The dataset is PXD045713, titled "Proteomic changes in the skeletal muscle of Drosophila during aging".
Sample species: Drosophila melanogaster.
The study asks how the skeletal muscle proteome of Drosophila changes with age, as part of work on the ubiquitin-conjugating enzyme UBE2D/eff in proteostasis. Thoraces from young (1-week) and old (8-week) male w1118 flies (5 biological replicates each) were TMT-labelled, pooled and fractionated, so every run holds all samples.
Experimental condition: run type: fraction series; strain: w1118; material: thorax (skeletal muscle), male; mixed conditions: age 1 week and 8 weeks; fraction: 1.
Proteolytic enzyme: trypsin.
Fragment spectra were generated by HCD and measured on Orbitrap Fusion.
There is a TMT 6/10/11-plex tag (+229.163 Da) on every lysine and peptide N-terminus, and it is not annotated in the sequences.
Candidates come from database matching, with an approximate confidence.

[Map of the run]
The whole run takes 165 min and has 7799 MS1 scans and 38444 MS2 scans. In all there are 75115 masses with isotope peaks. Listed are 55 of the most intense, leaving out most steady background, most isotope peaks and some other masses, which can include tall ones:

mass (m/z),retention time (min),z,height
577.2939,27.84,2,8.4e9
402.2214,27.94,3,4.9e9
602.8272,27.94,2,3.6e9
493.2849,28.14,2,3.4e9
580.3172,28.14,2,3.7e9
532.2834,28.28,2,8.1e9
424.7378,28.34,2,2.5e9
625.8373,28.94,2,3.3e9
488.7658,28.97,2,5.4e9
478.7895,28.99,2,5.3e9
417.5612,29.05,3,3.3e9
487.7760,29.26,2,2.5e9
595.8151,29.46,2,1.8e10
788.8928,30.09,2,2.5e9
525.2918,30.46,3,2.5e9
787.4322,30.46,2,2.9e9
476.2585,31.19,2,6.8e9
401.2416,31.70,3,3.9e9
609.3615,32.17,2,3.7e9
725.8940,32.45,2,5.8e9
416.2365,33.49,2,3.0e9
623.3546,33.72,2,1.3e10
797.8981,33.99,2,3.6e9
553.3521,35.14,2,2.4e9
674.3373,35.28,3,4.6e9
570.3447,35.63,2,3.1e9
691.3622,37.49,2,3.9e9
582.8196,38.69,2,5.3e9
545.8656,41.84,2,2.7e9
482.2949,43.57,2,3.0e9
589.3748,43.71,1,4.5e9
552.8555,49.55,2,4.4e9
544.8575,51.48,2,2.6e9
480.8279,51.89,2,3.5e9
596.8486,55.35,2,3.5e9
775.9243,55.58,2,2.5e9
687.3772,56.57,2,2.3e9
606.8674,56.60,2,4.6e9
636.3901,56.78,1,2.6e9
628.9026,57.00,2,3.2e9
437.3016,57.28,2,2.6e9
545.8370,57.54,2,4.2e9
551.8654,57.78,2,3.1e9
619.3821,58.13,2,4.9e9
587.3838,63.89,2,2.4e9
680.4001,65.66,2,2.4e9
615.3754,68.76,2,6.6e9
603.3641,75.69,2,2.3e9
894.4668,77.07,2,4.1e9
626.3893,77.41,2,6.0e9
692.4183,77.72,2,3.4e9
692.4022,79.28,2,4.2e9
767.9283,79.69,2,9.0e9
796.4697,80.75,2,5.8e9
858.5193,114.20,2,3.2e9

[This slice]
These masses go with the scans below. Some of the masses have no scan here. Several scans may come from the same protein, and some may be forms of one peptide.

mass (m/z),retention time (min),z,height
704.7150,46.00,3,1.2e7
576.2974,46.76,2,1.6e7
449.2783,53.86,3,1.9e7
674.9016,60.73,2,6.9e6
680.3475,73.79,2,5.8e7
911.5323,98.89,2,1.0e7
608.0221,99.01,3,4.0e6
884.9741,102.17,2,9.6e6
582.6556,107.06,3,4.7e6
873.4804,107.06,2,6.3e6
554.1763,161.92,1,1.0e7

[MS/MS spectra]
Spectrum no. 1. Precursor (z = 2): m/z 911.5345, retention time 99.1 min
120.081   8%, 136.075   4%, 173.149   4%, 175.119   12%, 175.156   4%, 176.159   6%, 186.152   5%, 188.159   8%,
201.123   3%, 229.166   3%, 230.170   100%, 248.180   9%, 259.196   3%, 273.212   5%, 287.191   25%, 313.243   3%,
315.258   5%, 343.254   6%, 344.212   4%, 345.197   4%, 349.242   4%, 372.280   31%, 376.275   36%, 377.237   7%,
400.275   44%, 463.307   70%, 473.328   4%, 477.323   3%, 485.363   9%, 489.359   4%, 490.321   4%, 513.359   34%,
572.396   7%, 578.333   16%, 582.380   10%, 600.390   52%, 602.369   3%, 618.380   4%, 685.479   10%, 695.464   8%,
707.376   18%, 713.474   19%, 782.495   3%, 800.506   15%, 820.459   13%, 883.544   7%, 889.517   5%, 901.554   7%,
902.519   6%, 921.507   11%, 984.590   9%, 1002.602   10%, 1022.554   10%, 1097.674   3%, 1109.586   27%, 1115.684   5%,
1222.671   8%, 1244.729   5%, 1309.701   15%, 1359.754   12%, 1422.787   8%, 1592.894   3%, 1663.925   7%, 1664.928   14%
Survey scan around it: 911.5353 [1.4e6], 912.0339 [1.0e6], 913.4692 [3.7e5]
Putative peptide: GILSISTTIEDSK [99%]
Source protein: Proton-coupled zinc antiporter SLC30A9, mitochondrial (ZnT49B, A1Z935)
Identified fragments: 201.123 [internal LS] | 230.170 [cleaved tag] | 259.196 [a1] | 287.191 [b1] | 372.280 [a2] | 376.275 [y1] | 400.275 [b2] | 463.307 [y2] | 485.363 [a3] | 513.359 [b3] | 572.396 [a4] | 578.333 [y3] | 582.380 [b4-H2O] | 600.390 [b4] | 685.479 [a5] | 695.464 [b5-H2O] | 707.376 [y4] | 713.474 [b5] | 782.495 [b6-H2O] | 800.506 [b6] | 820.459 [y5] | 883.544 [b7-H2O] | 901.554 [b7] | 902.519 [parent-H2O 2+] | 921.507 [y6] | 984.590 [b8-H2O] | 1002.602 [b8] | 1022.554 [y7] | 1097.674 [b9-H2O] | 1109.586 [y8] | 1115.684 [b9] | 1222.671 [y9] | 1244.729 [b10] | 1309.701 [y10] | 1359.754 [b11] | 1422.787 [y11]

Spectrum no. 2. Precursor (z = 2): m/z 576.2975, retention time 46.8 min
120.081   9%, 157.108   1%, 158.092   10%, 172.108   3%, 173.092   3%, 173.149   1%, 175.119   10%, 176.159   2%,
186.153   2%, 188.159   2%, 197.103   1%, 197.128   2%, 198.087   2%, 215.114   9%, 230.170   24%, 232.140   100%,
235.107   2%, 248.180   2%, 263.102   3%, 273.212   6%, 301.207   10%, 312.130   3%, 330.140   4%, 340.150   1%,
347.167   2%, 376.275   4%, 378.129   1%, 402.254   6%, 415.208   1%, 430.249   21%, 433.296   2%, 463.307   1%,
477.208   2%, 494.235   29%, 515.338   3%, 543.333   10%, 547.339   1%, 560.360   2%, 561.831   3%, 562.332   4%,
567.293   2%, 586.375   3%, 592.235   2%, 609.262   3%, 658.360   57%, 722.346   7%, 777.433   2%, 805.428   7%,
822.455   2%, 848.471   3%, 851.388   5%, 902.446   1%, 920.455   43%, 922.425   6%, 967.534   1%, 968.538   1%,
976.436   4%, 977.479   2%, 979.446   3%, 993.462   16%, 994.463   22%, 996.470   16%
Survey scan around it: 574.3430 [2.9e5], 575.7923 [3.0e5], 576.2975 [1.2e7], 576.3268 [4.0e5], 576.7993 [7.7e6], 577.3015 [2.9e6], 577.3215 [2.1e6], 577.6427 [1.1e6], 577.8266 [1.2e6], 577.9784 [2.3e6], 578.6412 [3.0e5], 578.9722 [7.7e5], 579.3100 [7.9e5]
Putative peptide: AELDFDGR [99%]
Source protein: Proton-coupled zinc antiporter SLC30A9, mitochondrial (ZnT49B, A1Z935)
Identified fragments: 120.081 [Imm-F] | 157.108 [y1-H2O] | 158.092 [y1-NH3] | 175.119 [y1] | 215.114 [y2-NH3] | 230.170 [cleaved tag] | 232.140 [y2] | 235.107 [internal DF-CO] | 263.102 [internal DF] | 273.212 [a1] | 301.207 [b1] | 330.140 [y3-NH3] | 347.167 [y3] | 378.129 [internal DFD] | 402.254 [a2] | 430.249 [b2] | 477.208 [y4-NH3] | 494.235 [y4] | 515.338 [a3] | 543.333 [b3] | 567.293 [parent-H2O 2+] | 592.235 [y5-NH3] | 609.262 [y5] | 658.360 [b4] | 722.346 [y6] | 777.433 [a5] | 805.428 [b5] | 851.388 [y7] | 902.446 [b6-H2O] | 920.455 [b6] | 977.479 [b7]

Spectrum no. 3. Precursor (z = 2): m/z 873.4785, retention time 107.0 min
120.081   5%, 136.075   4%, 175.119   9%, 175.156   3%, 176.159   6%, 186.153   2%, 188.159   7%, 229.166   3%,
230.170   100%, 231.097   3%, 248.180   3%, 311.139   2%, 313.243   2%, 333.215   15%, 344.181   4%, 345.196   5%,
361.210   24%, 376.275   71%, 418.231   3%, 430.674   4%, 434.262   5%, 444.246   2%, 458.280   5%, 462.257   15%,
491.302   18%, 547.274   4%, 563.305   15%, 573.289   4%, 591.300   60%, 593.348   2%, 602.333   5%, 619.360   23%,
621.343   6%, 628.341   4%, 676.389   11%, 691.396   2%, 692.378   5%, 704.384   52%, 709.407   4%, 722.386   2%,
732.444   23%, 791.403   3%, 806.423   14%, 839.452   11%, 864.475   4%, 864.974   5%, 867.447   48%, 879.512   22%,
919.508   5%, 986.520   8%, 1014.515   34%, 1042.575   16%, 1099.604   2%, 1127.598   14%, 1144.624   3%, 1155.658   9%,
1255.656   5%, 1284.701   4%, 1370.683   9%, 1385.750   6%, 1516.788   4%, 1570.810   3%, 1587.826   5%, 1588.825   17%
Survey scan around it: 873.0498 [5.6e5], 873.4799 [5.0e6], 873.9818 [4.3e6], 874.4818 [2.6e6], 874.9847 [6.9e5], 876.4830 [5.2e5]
Putative peptide: MTELYFLQDK [99%]
Source protein: Ubiquinone biosynthesis protein COQ9, mitochondrial (Coq9, Q8MKN0)
Identified fragments: 120.081 [Imm-F] | 136.075 [Imm-Y] | 230.170 [cleaved tag] | 231.097 [internal TE] | 311.139 [internal YF] | 333.215 [a1] | 344.181 [internal TEL] | 361.210 [b1] | 376.275 [y1] | 434.262 [a2] | 444.246 [b2-H2O] | 462.257 [b2] | 491.302 [y2] | 563.305 [a3] | 573.289 [b3-H2O] | 591.300 [b3] | 602.333 [y3-NH3] | 619.360 [y3] | 676.389 [a4] | 704.384 [b4] | 732.444 [y4] | 839.452 [a5] | 864.475 [parent-H2O 2+] | 864.974 [parent-H2O 2+ isotope] | 867.447 [b5] | 879.512 [y5] | 986.520 [a6] | 1014.515 [b6] | 1042.575 [y6] | 1099.604 [a7] | 1127.598 [b7] | 1155.658 [y7] | 1255.656 [b8] | 1284.701 [y8] | 1370.683 [b9] | 1385.750 [y9]

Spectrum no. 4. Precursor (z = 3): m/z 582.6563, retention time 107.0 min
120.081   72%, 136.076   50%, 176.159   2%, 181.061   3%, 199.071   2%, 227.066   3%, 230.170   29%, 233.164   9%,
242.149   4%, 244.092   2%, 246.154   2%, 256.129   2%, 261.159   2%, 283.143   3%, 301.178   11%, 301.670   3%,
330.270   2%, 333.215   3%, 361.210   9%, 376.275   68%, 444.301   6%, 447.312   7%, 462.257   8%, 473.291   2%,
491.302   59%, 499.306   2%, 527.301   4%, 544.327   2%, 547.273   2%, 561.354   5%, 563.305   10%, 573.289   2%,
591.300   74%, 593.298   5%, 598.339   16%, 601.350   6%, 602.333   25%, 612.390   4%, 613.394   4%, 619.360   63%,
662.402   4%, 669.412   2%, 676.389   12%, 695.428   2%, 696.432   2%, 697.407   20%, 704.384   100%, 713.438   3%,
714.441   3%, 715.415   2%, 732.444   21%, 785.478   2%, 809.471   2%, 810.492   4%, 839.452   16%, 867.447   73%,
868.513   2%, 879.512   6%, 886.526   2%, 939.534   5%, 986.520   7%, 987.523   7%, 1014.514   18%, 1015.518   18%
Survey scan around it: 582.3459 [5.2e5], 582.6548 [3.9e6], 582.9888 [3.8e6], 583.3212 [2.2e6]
Same neutral mass as scan 3, in a different charge state and at about the same time. The peaks in common include that scan's b4, b5, b6, y1, y2, y3, y4 and y5.
Putative peptide: MTELYFLQDK [99%]
Source protein: Ubiquinone biosynthesis protein COQ9, mitochondrial (Coq9, Q8MKN0)
Identified fragments: 120.081 [Imm-F] | 136.076 [Imm-Y] | 230.170 [cleaved tag] | 233.164 [internal FL-CO] | 242.149 [internal LQ] | 244.092 [internal QD] | 246.154 [y2 2+] | 261.159 [internal FL] | 301.178 [y3-H2O 2+] | 301.670 [y3-NH3 2+] | 333.215 [a1] | 361.210 [b1] | 376.275 [y1] | 462.257 [b2] | 473.291 [y2-H2O] | 491.302 [y2] | 563.305 [a3] | 573.289 [b3-H2O] | 591.300 [b3] | 601.350 [y3-H2O] | 602.333 [y3-NH3] | 619.360 [y3] | 676.389 [a4] | 704.384 [b4] | 715.415 [y4-NH3] | 732.444 [y4] | 839.452 [a5] | 867.447 [b5] | 879.512 [y5] | 986.520 [a6] | 987.523 [a6 isotope] | 1014.514 [b6] | 1015.518 [b6 isotope]

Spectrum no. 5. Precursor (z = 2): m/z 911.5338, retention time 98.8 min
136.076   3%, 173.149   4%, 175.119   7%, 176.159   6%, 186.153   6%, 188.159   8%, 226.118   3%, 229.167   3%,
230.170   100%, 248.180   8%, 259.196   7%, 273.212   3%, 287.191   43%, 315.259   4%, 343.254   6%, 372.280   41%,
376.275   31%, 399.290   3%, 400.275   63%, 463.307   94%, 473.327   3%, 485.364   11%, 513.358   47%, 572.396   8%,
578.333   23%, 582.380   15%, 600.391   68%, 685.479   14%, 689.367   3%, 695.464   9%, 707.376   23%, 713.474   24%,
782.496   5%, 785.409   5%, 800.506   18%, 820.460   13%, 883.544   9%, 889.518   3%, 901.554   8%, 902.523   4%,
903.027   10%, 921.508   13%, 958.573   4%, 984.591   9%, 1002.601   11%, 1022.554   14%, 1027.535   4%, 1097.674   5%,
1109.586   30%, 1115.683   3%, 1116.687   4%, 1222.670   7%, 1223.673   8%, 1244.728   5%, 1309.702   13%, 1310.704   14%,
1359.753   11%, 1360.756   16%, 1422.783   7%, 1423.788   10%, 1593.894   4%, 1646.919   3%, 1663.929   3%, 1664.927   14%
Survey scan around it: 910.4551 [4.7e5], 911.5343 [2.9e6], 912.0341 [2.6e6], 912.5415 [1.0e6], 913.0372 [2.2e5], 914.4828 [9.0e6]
Same precursor as scan 1 and at about the same time. Shared peaks include that scan's y4, y5, y6, y7, y8, y9, y10 and y11.
Putative peptide: GILSISTTIEDSK [99%]
Source protein: Proton-coupled zinc antiporter SLC30A9, mitochondrial (ZnT49B, A1Z935)
Identified fragments: 230.170 [cleaved tag] | 259.196 [a1] | 287.191 [b1] | 372.280 [a2] | 376.275 [y1] | 400.275 [b2] | 463.307 [y2] | 485.364 [a3] | 513.358 [b3] | 572.396 [a4] | 578.333 [y3] | 582.380 [b4-H2O] | 600.391 [b4] | 685.479 [a5] | 689.367 [y4-H2O] | 695.464 [b5-H2O] | 707.376 [y4] | 713.474 [b5] | 782.496 [b6-H2O] | 800.506 [b6] | 820.460 [y5] | 883.544 [b7-H2O] | 901.554 [b7] | 902.523 [parent-H2O 2+] | 921.508 [y6] | 984.591 [b8-H2O] | 1002.601 [b8] | 1022.554 [y7] | 1097.674 [b9-H2O] | 1109.586 [y8] | 1115.683 [b9] | 1116.687 [b9 isotope] | 1222.670 [y9] | 1223.673 [y9 isotope] | 1244.728 [b10] | 1309.702 [y10] | 1310.704 [y10 isotope] | 1359.753 [b11] | 1360.756 [b11 isotope] | 1422.783 [y11] | 1423.788 [y11 isotope]

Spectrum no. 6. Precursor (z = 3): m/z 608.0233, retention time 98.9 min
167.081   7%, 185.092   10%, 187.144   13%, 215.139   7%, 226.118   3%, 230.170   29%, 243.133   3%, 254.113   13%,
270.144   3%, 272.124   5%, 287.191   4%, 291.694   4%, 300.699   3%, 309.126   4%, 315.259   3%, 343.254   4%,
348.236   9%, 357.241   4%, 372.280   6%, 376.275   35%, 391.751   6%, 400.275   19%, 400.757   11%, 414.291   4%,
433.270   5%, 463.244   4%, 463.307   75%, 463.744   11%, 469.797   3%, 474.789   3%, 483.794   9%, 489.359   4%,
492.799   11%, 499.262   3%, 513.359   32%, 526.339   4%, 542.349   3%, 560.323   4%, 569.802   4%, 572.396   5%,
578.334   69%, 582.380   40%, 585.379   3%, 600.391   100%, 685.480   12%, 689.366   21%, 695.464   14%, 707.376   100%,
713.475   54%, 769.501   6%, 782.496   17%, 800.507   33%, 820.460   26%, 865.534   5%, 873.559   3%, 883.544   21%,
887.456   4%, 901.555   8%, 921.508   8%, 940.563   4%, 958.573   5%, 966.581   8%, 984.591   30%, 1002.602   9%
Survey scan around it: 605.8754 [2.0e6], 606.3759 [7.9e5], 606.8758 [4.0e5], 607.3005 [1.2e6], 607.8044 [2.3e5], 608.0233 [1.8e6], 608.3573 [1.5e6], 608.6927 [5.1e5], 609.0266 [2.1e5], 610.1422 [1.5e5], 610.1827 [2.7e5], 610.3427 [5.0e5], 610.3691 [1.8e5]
Same neutral mass as scan 5, at another charge and at about the same time. Recurring here: scan 5's b7, b8, y1, y2, y3, y4, y5 and y6.
Putative peptide: GILSISTTIEDSK [99%]
Source protein: Proton-coupled zinc antiporter SLC30A9, mitochondrial (ZnT49B, A1Z935)
Identified fragments: 187.144 [internal TI-CO] | 215.139 [internal TI] | 230.170 [cleaved tag] | 243.133 [internal IE] | 287.191 [b1] | 372.280 [a2] | 376.275 [y1] | 400.275 [b2] | 463.307 [y2] | 513.359 [b3] | 560.323 [y3-H2O] | 572.396 [a4] | 578.334 [y3] | 582.380 [b4-H2O] | 600.391 [b4] | 685.480 [a5] | 689.366 [y4-H2O] | 695.464 [b5-H2O] | 707.376 [y4] | 713.475 [b5] | 782.496 [b6-H2O] | 800.507 [b6] | 820.460 [y5] | 873.559 [a7] | 883.544 [b7-H2O] | 901.555 [b7] | 921.508 [y6] | 984.591 [b8-H2O] | 1002.602 [b8]

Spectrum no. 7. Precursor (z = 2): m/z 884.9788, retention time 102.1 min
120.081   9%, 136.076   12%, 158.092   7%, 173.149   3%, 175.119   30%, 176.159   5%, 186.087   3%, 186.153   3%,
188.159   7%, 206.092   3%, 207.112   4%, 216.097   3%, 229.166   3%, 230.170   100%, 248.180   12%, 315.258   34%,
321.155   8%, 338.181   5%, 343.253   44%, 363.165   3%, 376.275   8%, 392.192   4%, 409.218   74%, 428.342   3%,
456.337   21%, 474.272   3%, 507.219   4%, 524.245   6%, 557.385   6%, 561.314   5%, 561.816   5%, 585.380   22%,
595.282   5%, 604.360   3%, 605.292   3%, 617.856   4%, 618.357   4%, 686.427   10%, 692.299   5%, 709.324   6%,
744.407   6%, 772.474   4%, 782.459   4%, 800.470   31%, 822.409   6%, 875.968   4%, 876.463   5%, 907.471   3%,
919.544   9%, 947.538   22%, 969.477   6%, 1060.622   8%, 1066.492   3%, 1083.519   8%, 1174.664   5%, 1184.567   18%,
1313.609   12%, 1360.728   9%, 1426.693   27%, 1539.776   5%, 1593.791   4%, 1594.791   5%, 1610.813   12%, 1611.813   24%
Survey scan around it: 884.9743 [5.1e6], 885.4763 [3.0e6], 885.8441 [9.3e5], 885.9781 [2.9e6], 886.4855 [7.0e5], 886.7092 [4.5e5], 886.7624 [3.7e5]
Putative peptide: ILETNFLNADAYR [90%]
Source protein: RE28271p (Dmel\CG5726, Q7JRH5)
Identified fragments: 120.081 [Imm-F] | 136.076 [Imm-Y] | 158.092 [y1-NH3] | 175.119 [y1] | 186.087 [internal NA] | 216.097 [internal TN] | 230.170 [cleaved tag] | 315.258 [a1] | 321.155 [y2-NH3] | 338.181 [y2] | 343.253 [b1] | 363.165 [internal TNF] | 392.192 [y3-NH3] | 409.218 [y3] | 428.342 [a2] | 456.337 [b2] | 507.219 [y4-NH3] | 524.245 [y4] | 557.385 [a3] | 585.380 [b3] | 595.282 [y5] | 686.427 [b4] | 692.299 [y6-NH3] | 709.324 [y6] | 772.474 [a5] | 782.459 [b5-H2O] | 800.470 [b5] | 822.409 [y7] | 875.968 [parent-H2O 2+] | 876.463 [parent-NH3 2+] | 919.544 [a6] | 947.538 [b6] | 969.477 [y8] | 1060.622 [b7] | 1066.492 [y9-NH3] | 1083.519 [y9] | 1174.664 [b8] | 1184.567 [y10] | 1313.609 [y11] | 1360.728 [b10] | 1426.693 [y12]

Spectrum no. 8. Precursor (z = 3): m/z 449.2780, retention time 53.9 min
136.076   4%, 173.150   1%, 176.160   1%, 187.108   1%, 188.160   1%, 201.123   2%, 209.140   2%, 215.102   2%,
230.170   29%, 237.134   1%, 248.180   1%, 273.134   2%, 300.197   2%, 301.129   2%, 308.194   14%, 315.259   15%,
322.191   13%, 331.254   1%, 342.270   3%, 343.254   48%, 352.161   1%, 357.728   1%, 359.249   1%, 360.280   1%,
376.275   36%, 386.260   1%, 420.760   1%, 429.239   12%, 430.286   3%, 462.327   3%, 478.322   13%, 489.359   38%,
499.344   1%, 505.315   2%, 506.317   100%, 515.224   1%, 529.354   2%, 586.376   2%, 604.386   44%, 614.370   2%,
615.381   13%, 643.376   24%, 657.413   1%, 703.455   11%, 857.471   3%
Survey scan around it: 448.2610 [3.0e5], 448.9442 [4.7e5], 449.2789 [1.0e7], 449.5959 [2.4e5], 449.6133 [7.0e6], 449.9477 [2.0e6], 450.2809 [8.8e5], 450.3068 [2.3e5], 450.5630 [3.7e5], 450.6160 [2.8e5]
Putative peptide: IYHVDIK [99%]
Source protein: Putative inorganic phosphate cotransporter (MFS14, Q8MRP7)
Identified fragments: 136.076 [Imm-Y] | 187.108 [internal VD-CO] | 209.140 [internal HV-CO] | 215.102 [internal VD] | 230.170 [cleaved tag] | 237.134 [internal HV] | 273.134 [internal YH-CO] | 301.129 [internal YH] | 315.259 [a1] | 322.191 [b3 2+] | 343.254 [b1] | 352.161 [internal HVD] | 359.249 [y1-NH3] | 376.275 [y1] | 420.760 [y5 2+] | 429.239 [b5 2+] | 478.322 [a2] | 489.359 [y2] | 506.317 [b2] | 515.224 [internal YHVD] | 586.376 [y3-H2O] | 604.386 [y3] | 615.381 [a3] | 643.376 [b3] | 703.455 [y4] | 857.471 [b5]

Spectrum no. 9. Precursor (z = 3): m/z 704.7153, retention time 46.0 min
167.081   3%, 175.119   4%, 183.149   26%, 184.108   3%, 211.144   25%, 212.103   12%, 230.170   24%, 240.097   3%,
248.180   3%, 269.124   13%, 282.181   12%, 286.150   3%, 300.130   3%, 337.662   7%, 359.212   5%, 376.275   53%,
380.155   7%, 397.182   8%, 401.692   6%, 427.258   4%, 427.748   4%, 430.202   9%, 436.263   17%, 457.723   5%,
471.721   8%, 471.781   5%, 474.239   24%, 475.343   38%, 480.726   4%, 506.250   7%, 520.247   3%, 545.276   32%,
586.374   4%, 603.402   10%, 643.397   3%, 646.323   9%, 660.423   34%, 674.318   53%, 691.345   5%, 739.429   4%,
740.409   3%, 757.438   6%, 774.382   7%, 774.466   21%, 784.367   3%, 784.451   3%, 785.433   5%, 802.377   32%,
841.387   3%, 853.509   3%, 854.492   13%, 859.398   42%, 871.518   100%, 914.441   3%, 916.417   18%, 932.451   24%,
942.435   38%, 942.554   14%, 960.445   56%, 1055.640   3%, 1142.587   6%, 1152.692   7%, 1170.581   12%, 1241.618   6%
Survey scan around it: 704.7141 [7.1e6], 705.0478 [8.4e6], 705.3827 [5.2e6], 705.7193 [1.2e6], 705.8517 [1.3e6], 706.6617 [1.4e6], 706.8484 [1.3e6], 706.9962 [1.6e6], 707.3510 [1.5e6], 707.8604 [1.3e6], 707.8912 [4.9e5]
Putative peptide: EDAEQGTPLAPNGQVK [99%]
Source protein: Putative inorganic phosphate cotransporter (MFS14, Q8MRP7)
Identified fragments: 183.149 [internal PL-CO] | 184.108 [internal PN-CO] | 211.144 [internal PL] | 212.103 [internal PN] | 230.170 [cleaved tag] | 269.124 [internal PNG] | 282.181 [internal PLA] | 300.130 [internal NGQ] | 359.212 [b1] | 376.275 [y1] | 397.182 [internal PNGQ] | 427.748 [y6-NH3 2+] | 436.263 [y6 2+] | 471.781 [y7 2+] | 474.239 [b2] | 475.343 [y2] | 545.276 [b3] | 586.374 [y3-NH3] | 603.402 [y3] | 643.397 [y4-NH3] | 646.323 [a4] | 660.423 [y4] | 674.318 [b4] | 757.438 [y5-NH3] | 774.382 [a5] | 774.466 [y5] | 784.367 [b5-H2O] | 802.377 [b5] | 841.387 [b6-H2O] | 854.492 [y6-NH3] | 859.398 [b6] | 871.518 [y6] | 932.451 [a7] | 942.435 [b7-H2O] | 942.554 [y7] | 960.445 [b7] | 1055.640 [y8] | 1142.587 [a9] | 1152.692 [y9] | 1170.581 [b9] | 1241.618 [b10]

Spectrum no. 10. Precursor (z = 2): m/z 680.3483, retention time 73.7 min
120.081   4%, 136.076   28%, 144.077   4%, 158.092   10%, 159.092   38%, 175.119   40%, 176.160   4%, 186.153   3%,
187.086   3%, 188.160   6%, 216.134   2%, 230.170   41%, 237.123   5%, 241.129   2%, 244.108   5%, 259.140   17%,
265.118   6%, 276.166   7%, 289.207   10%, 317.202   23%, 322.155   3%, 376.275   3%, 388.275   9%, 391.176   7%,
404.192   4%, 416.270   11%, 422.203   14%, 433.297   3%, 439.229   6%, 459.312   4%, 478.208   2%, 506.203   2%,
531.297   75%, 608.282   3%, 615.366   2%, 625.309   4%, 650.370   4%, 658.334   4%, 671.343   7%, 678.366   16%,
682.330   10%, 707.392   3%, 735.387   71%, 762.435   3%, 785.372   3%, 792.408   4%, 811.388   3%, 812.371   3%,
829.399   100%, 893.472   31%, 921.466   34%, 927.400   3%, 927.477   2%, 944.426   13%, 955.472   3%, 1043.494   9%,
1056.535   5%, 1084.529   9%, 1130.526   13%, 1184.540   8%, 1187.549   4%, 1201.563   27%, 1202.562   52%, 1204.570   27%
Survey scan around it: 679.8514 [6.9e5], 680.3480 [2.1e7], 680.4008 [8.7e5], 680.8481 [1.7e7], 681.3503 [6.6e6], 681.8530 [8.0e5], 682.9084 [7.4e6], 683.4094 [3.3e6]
Putative peptide: SVDFGWYTR [99%]
Source protein: Ubiquinone biosynthesis protein COQ9, mitochondrial (Coq9, Q8MKN0)
Identified fragments: 120.081 [Imm-F] | 136.076 [Imm-Y] | 158.092 [y1-NH3] | 159.092 [Imm-W] | 175.119 [y1] | 230.170 [cleaved tag] | 237.123 [internal YT-CO] | 244.108 [internal GW] | 259.140 [y2-NH3] | 265.118 [internal YT] | 276.166 [y2] | 289.207 [a1] | 317.202 [b1] | 388.275 [a2] | 391.176 [internal FGW] | 416.270 [b2] | 422.203 [y3-NH3] | 439.229 [y3] | 506.203 [internal DFGW] | 531.297 [b3] | 608.282 [y4-NH3] | 625.309 [y4] | 650.370 [a4] | 671.343 [parent-H2O 2+] | 678.366 [b4] | 682.330 [y5] | 707.392 [a5] | 735.387 [b5] | 811.388 [y6-H2O] | 812.371 [y6-NH3] | 829.399 [y6] | 893.472 [a6] | 921.466 [b6] | 927.400 [y7-NH3] | 944.426 [y7] | 1043.494 [y8] | 1056.535 [a7] | 1084.529 [b7]

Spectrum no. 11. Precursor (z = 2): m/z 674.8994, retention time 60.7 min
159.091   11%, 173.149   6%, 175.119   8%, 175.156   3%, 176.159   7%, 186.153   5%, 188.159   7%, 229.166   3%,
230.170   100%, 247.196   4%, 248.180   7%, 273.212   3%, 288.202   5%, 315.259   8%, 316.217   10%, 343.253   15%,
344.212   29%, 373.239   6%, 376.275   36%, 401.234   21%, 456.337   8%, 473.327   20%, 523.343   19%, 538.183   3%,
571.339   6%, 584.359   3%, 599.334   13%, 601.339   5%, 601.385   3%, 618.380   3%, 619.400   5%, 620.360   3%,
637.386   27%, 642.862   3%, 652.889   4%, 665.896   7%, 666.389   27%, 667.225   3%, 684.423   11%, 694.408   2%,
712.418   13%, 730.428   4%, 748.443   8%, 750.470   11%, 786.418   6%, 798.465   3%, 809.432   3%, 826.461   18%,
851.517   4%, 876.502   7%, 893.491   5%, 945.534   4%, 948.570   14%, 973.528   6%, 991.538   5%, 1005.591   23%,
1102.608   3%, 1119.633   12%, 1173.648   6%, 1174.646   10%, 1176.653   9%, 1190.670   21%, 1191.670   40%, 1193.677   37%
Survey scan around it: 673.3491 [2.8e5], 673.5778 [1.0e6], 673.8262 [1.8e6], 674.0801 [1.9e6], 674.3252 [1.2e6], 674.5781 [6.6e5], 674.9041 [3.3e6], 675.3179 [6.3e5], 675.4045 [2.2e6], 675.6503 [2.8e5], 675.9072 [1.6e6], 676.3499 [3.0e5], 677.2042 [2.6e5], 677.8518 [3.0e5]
Putative peptide: NGPTLNFK [99%]
Source protein: Ras-related protein Rab-21 (Rab21-RC, C0H6Z7)
Identified fragments: 230.170 [cleaved tag] | 316.217 [a1] | 344.212 [b1] | 373.239 [a2] | 376.275 [y1] | 401.234 [b2] | 523.343 [y2] | 571.339 [a4] | 599.334 [b4] | 620.360 [y3-NH3] | 637.386 [y3] | 665.896 [parent-H2O 2+] | 666.389 [parent-NH3 2+] | 684.423 [a5] | 694.408 [b5-H2O] | 712.418 [b5] | 750.470 [y4] | 798.465 [a6] | 809.432 [b6-NH3] | 826.461 [b6] | 851.517 [y5] | 945.534 [a7] | 948.570 [y6] | 973.528 [b7] | 1005.591 [y7]

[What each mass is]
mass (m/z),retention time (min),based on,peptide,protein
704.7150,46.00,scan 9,EDAEQGTPLAPNGQVK,MFS14
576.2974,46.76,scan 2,AELDFDGR,ZnT49B
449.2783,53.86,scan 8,IYHVDIK,MFS14
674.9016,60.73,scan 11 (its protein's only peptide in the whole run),NGPTLNFK,Rab21-RC (rests on one peptide)
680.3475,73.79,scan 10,SVDFGWYTR,Coq9
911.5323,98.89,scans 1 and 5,GILSISTTIEDSK,ZnT49B
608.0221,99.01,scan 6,GILSISTTIEDSK,ZnT49B
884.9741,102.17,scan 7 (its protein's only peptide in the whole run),ILETNFLNADAYR,RE28271p (Q7JRH5) (rests on one peptide)
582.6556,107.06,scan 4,MTELYFLQDK,Coq9
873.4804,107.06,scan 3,MTELYFLQDK,Coq9
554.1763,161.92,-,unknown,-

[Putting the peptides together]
- Scans 1, 2, 5 and 6: 2 peptides of Proton-coupled zinc antiporter SLC30A9, mitochondrial (ZnT49B, A1Z935). These scans cover residues 95-107 and 584-591 of its 660 residues.
- Scans 3, 4 and 10: 2 peptides of Ubiquinone biosynthesis protein COQ9, mitochondrial (Coq9, Q8MKN0). These scans cover residues 242-250 and 260-269 of its 326 residues.
- Scans 8 and 9: 2 peptides of Putative inorganic phosphate cotransporter (MFS14, Q8MRP7). These scans cover residues 306-312 and 482-497 of its 497 residues.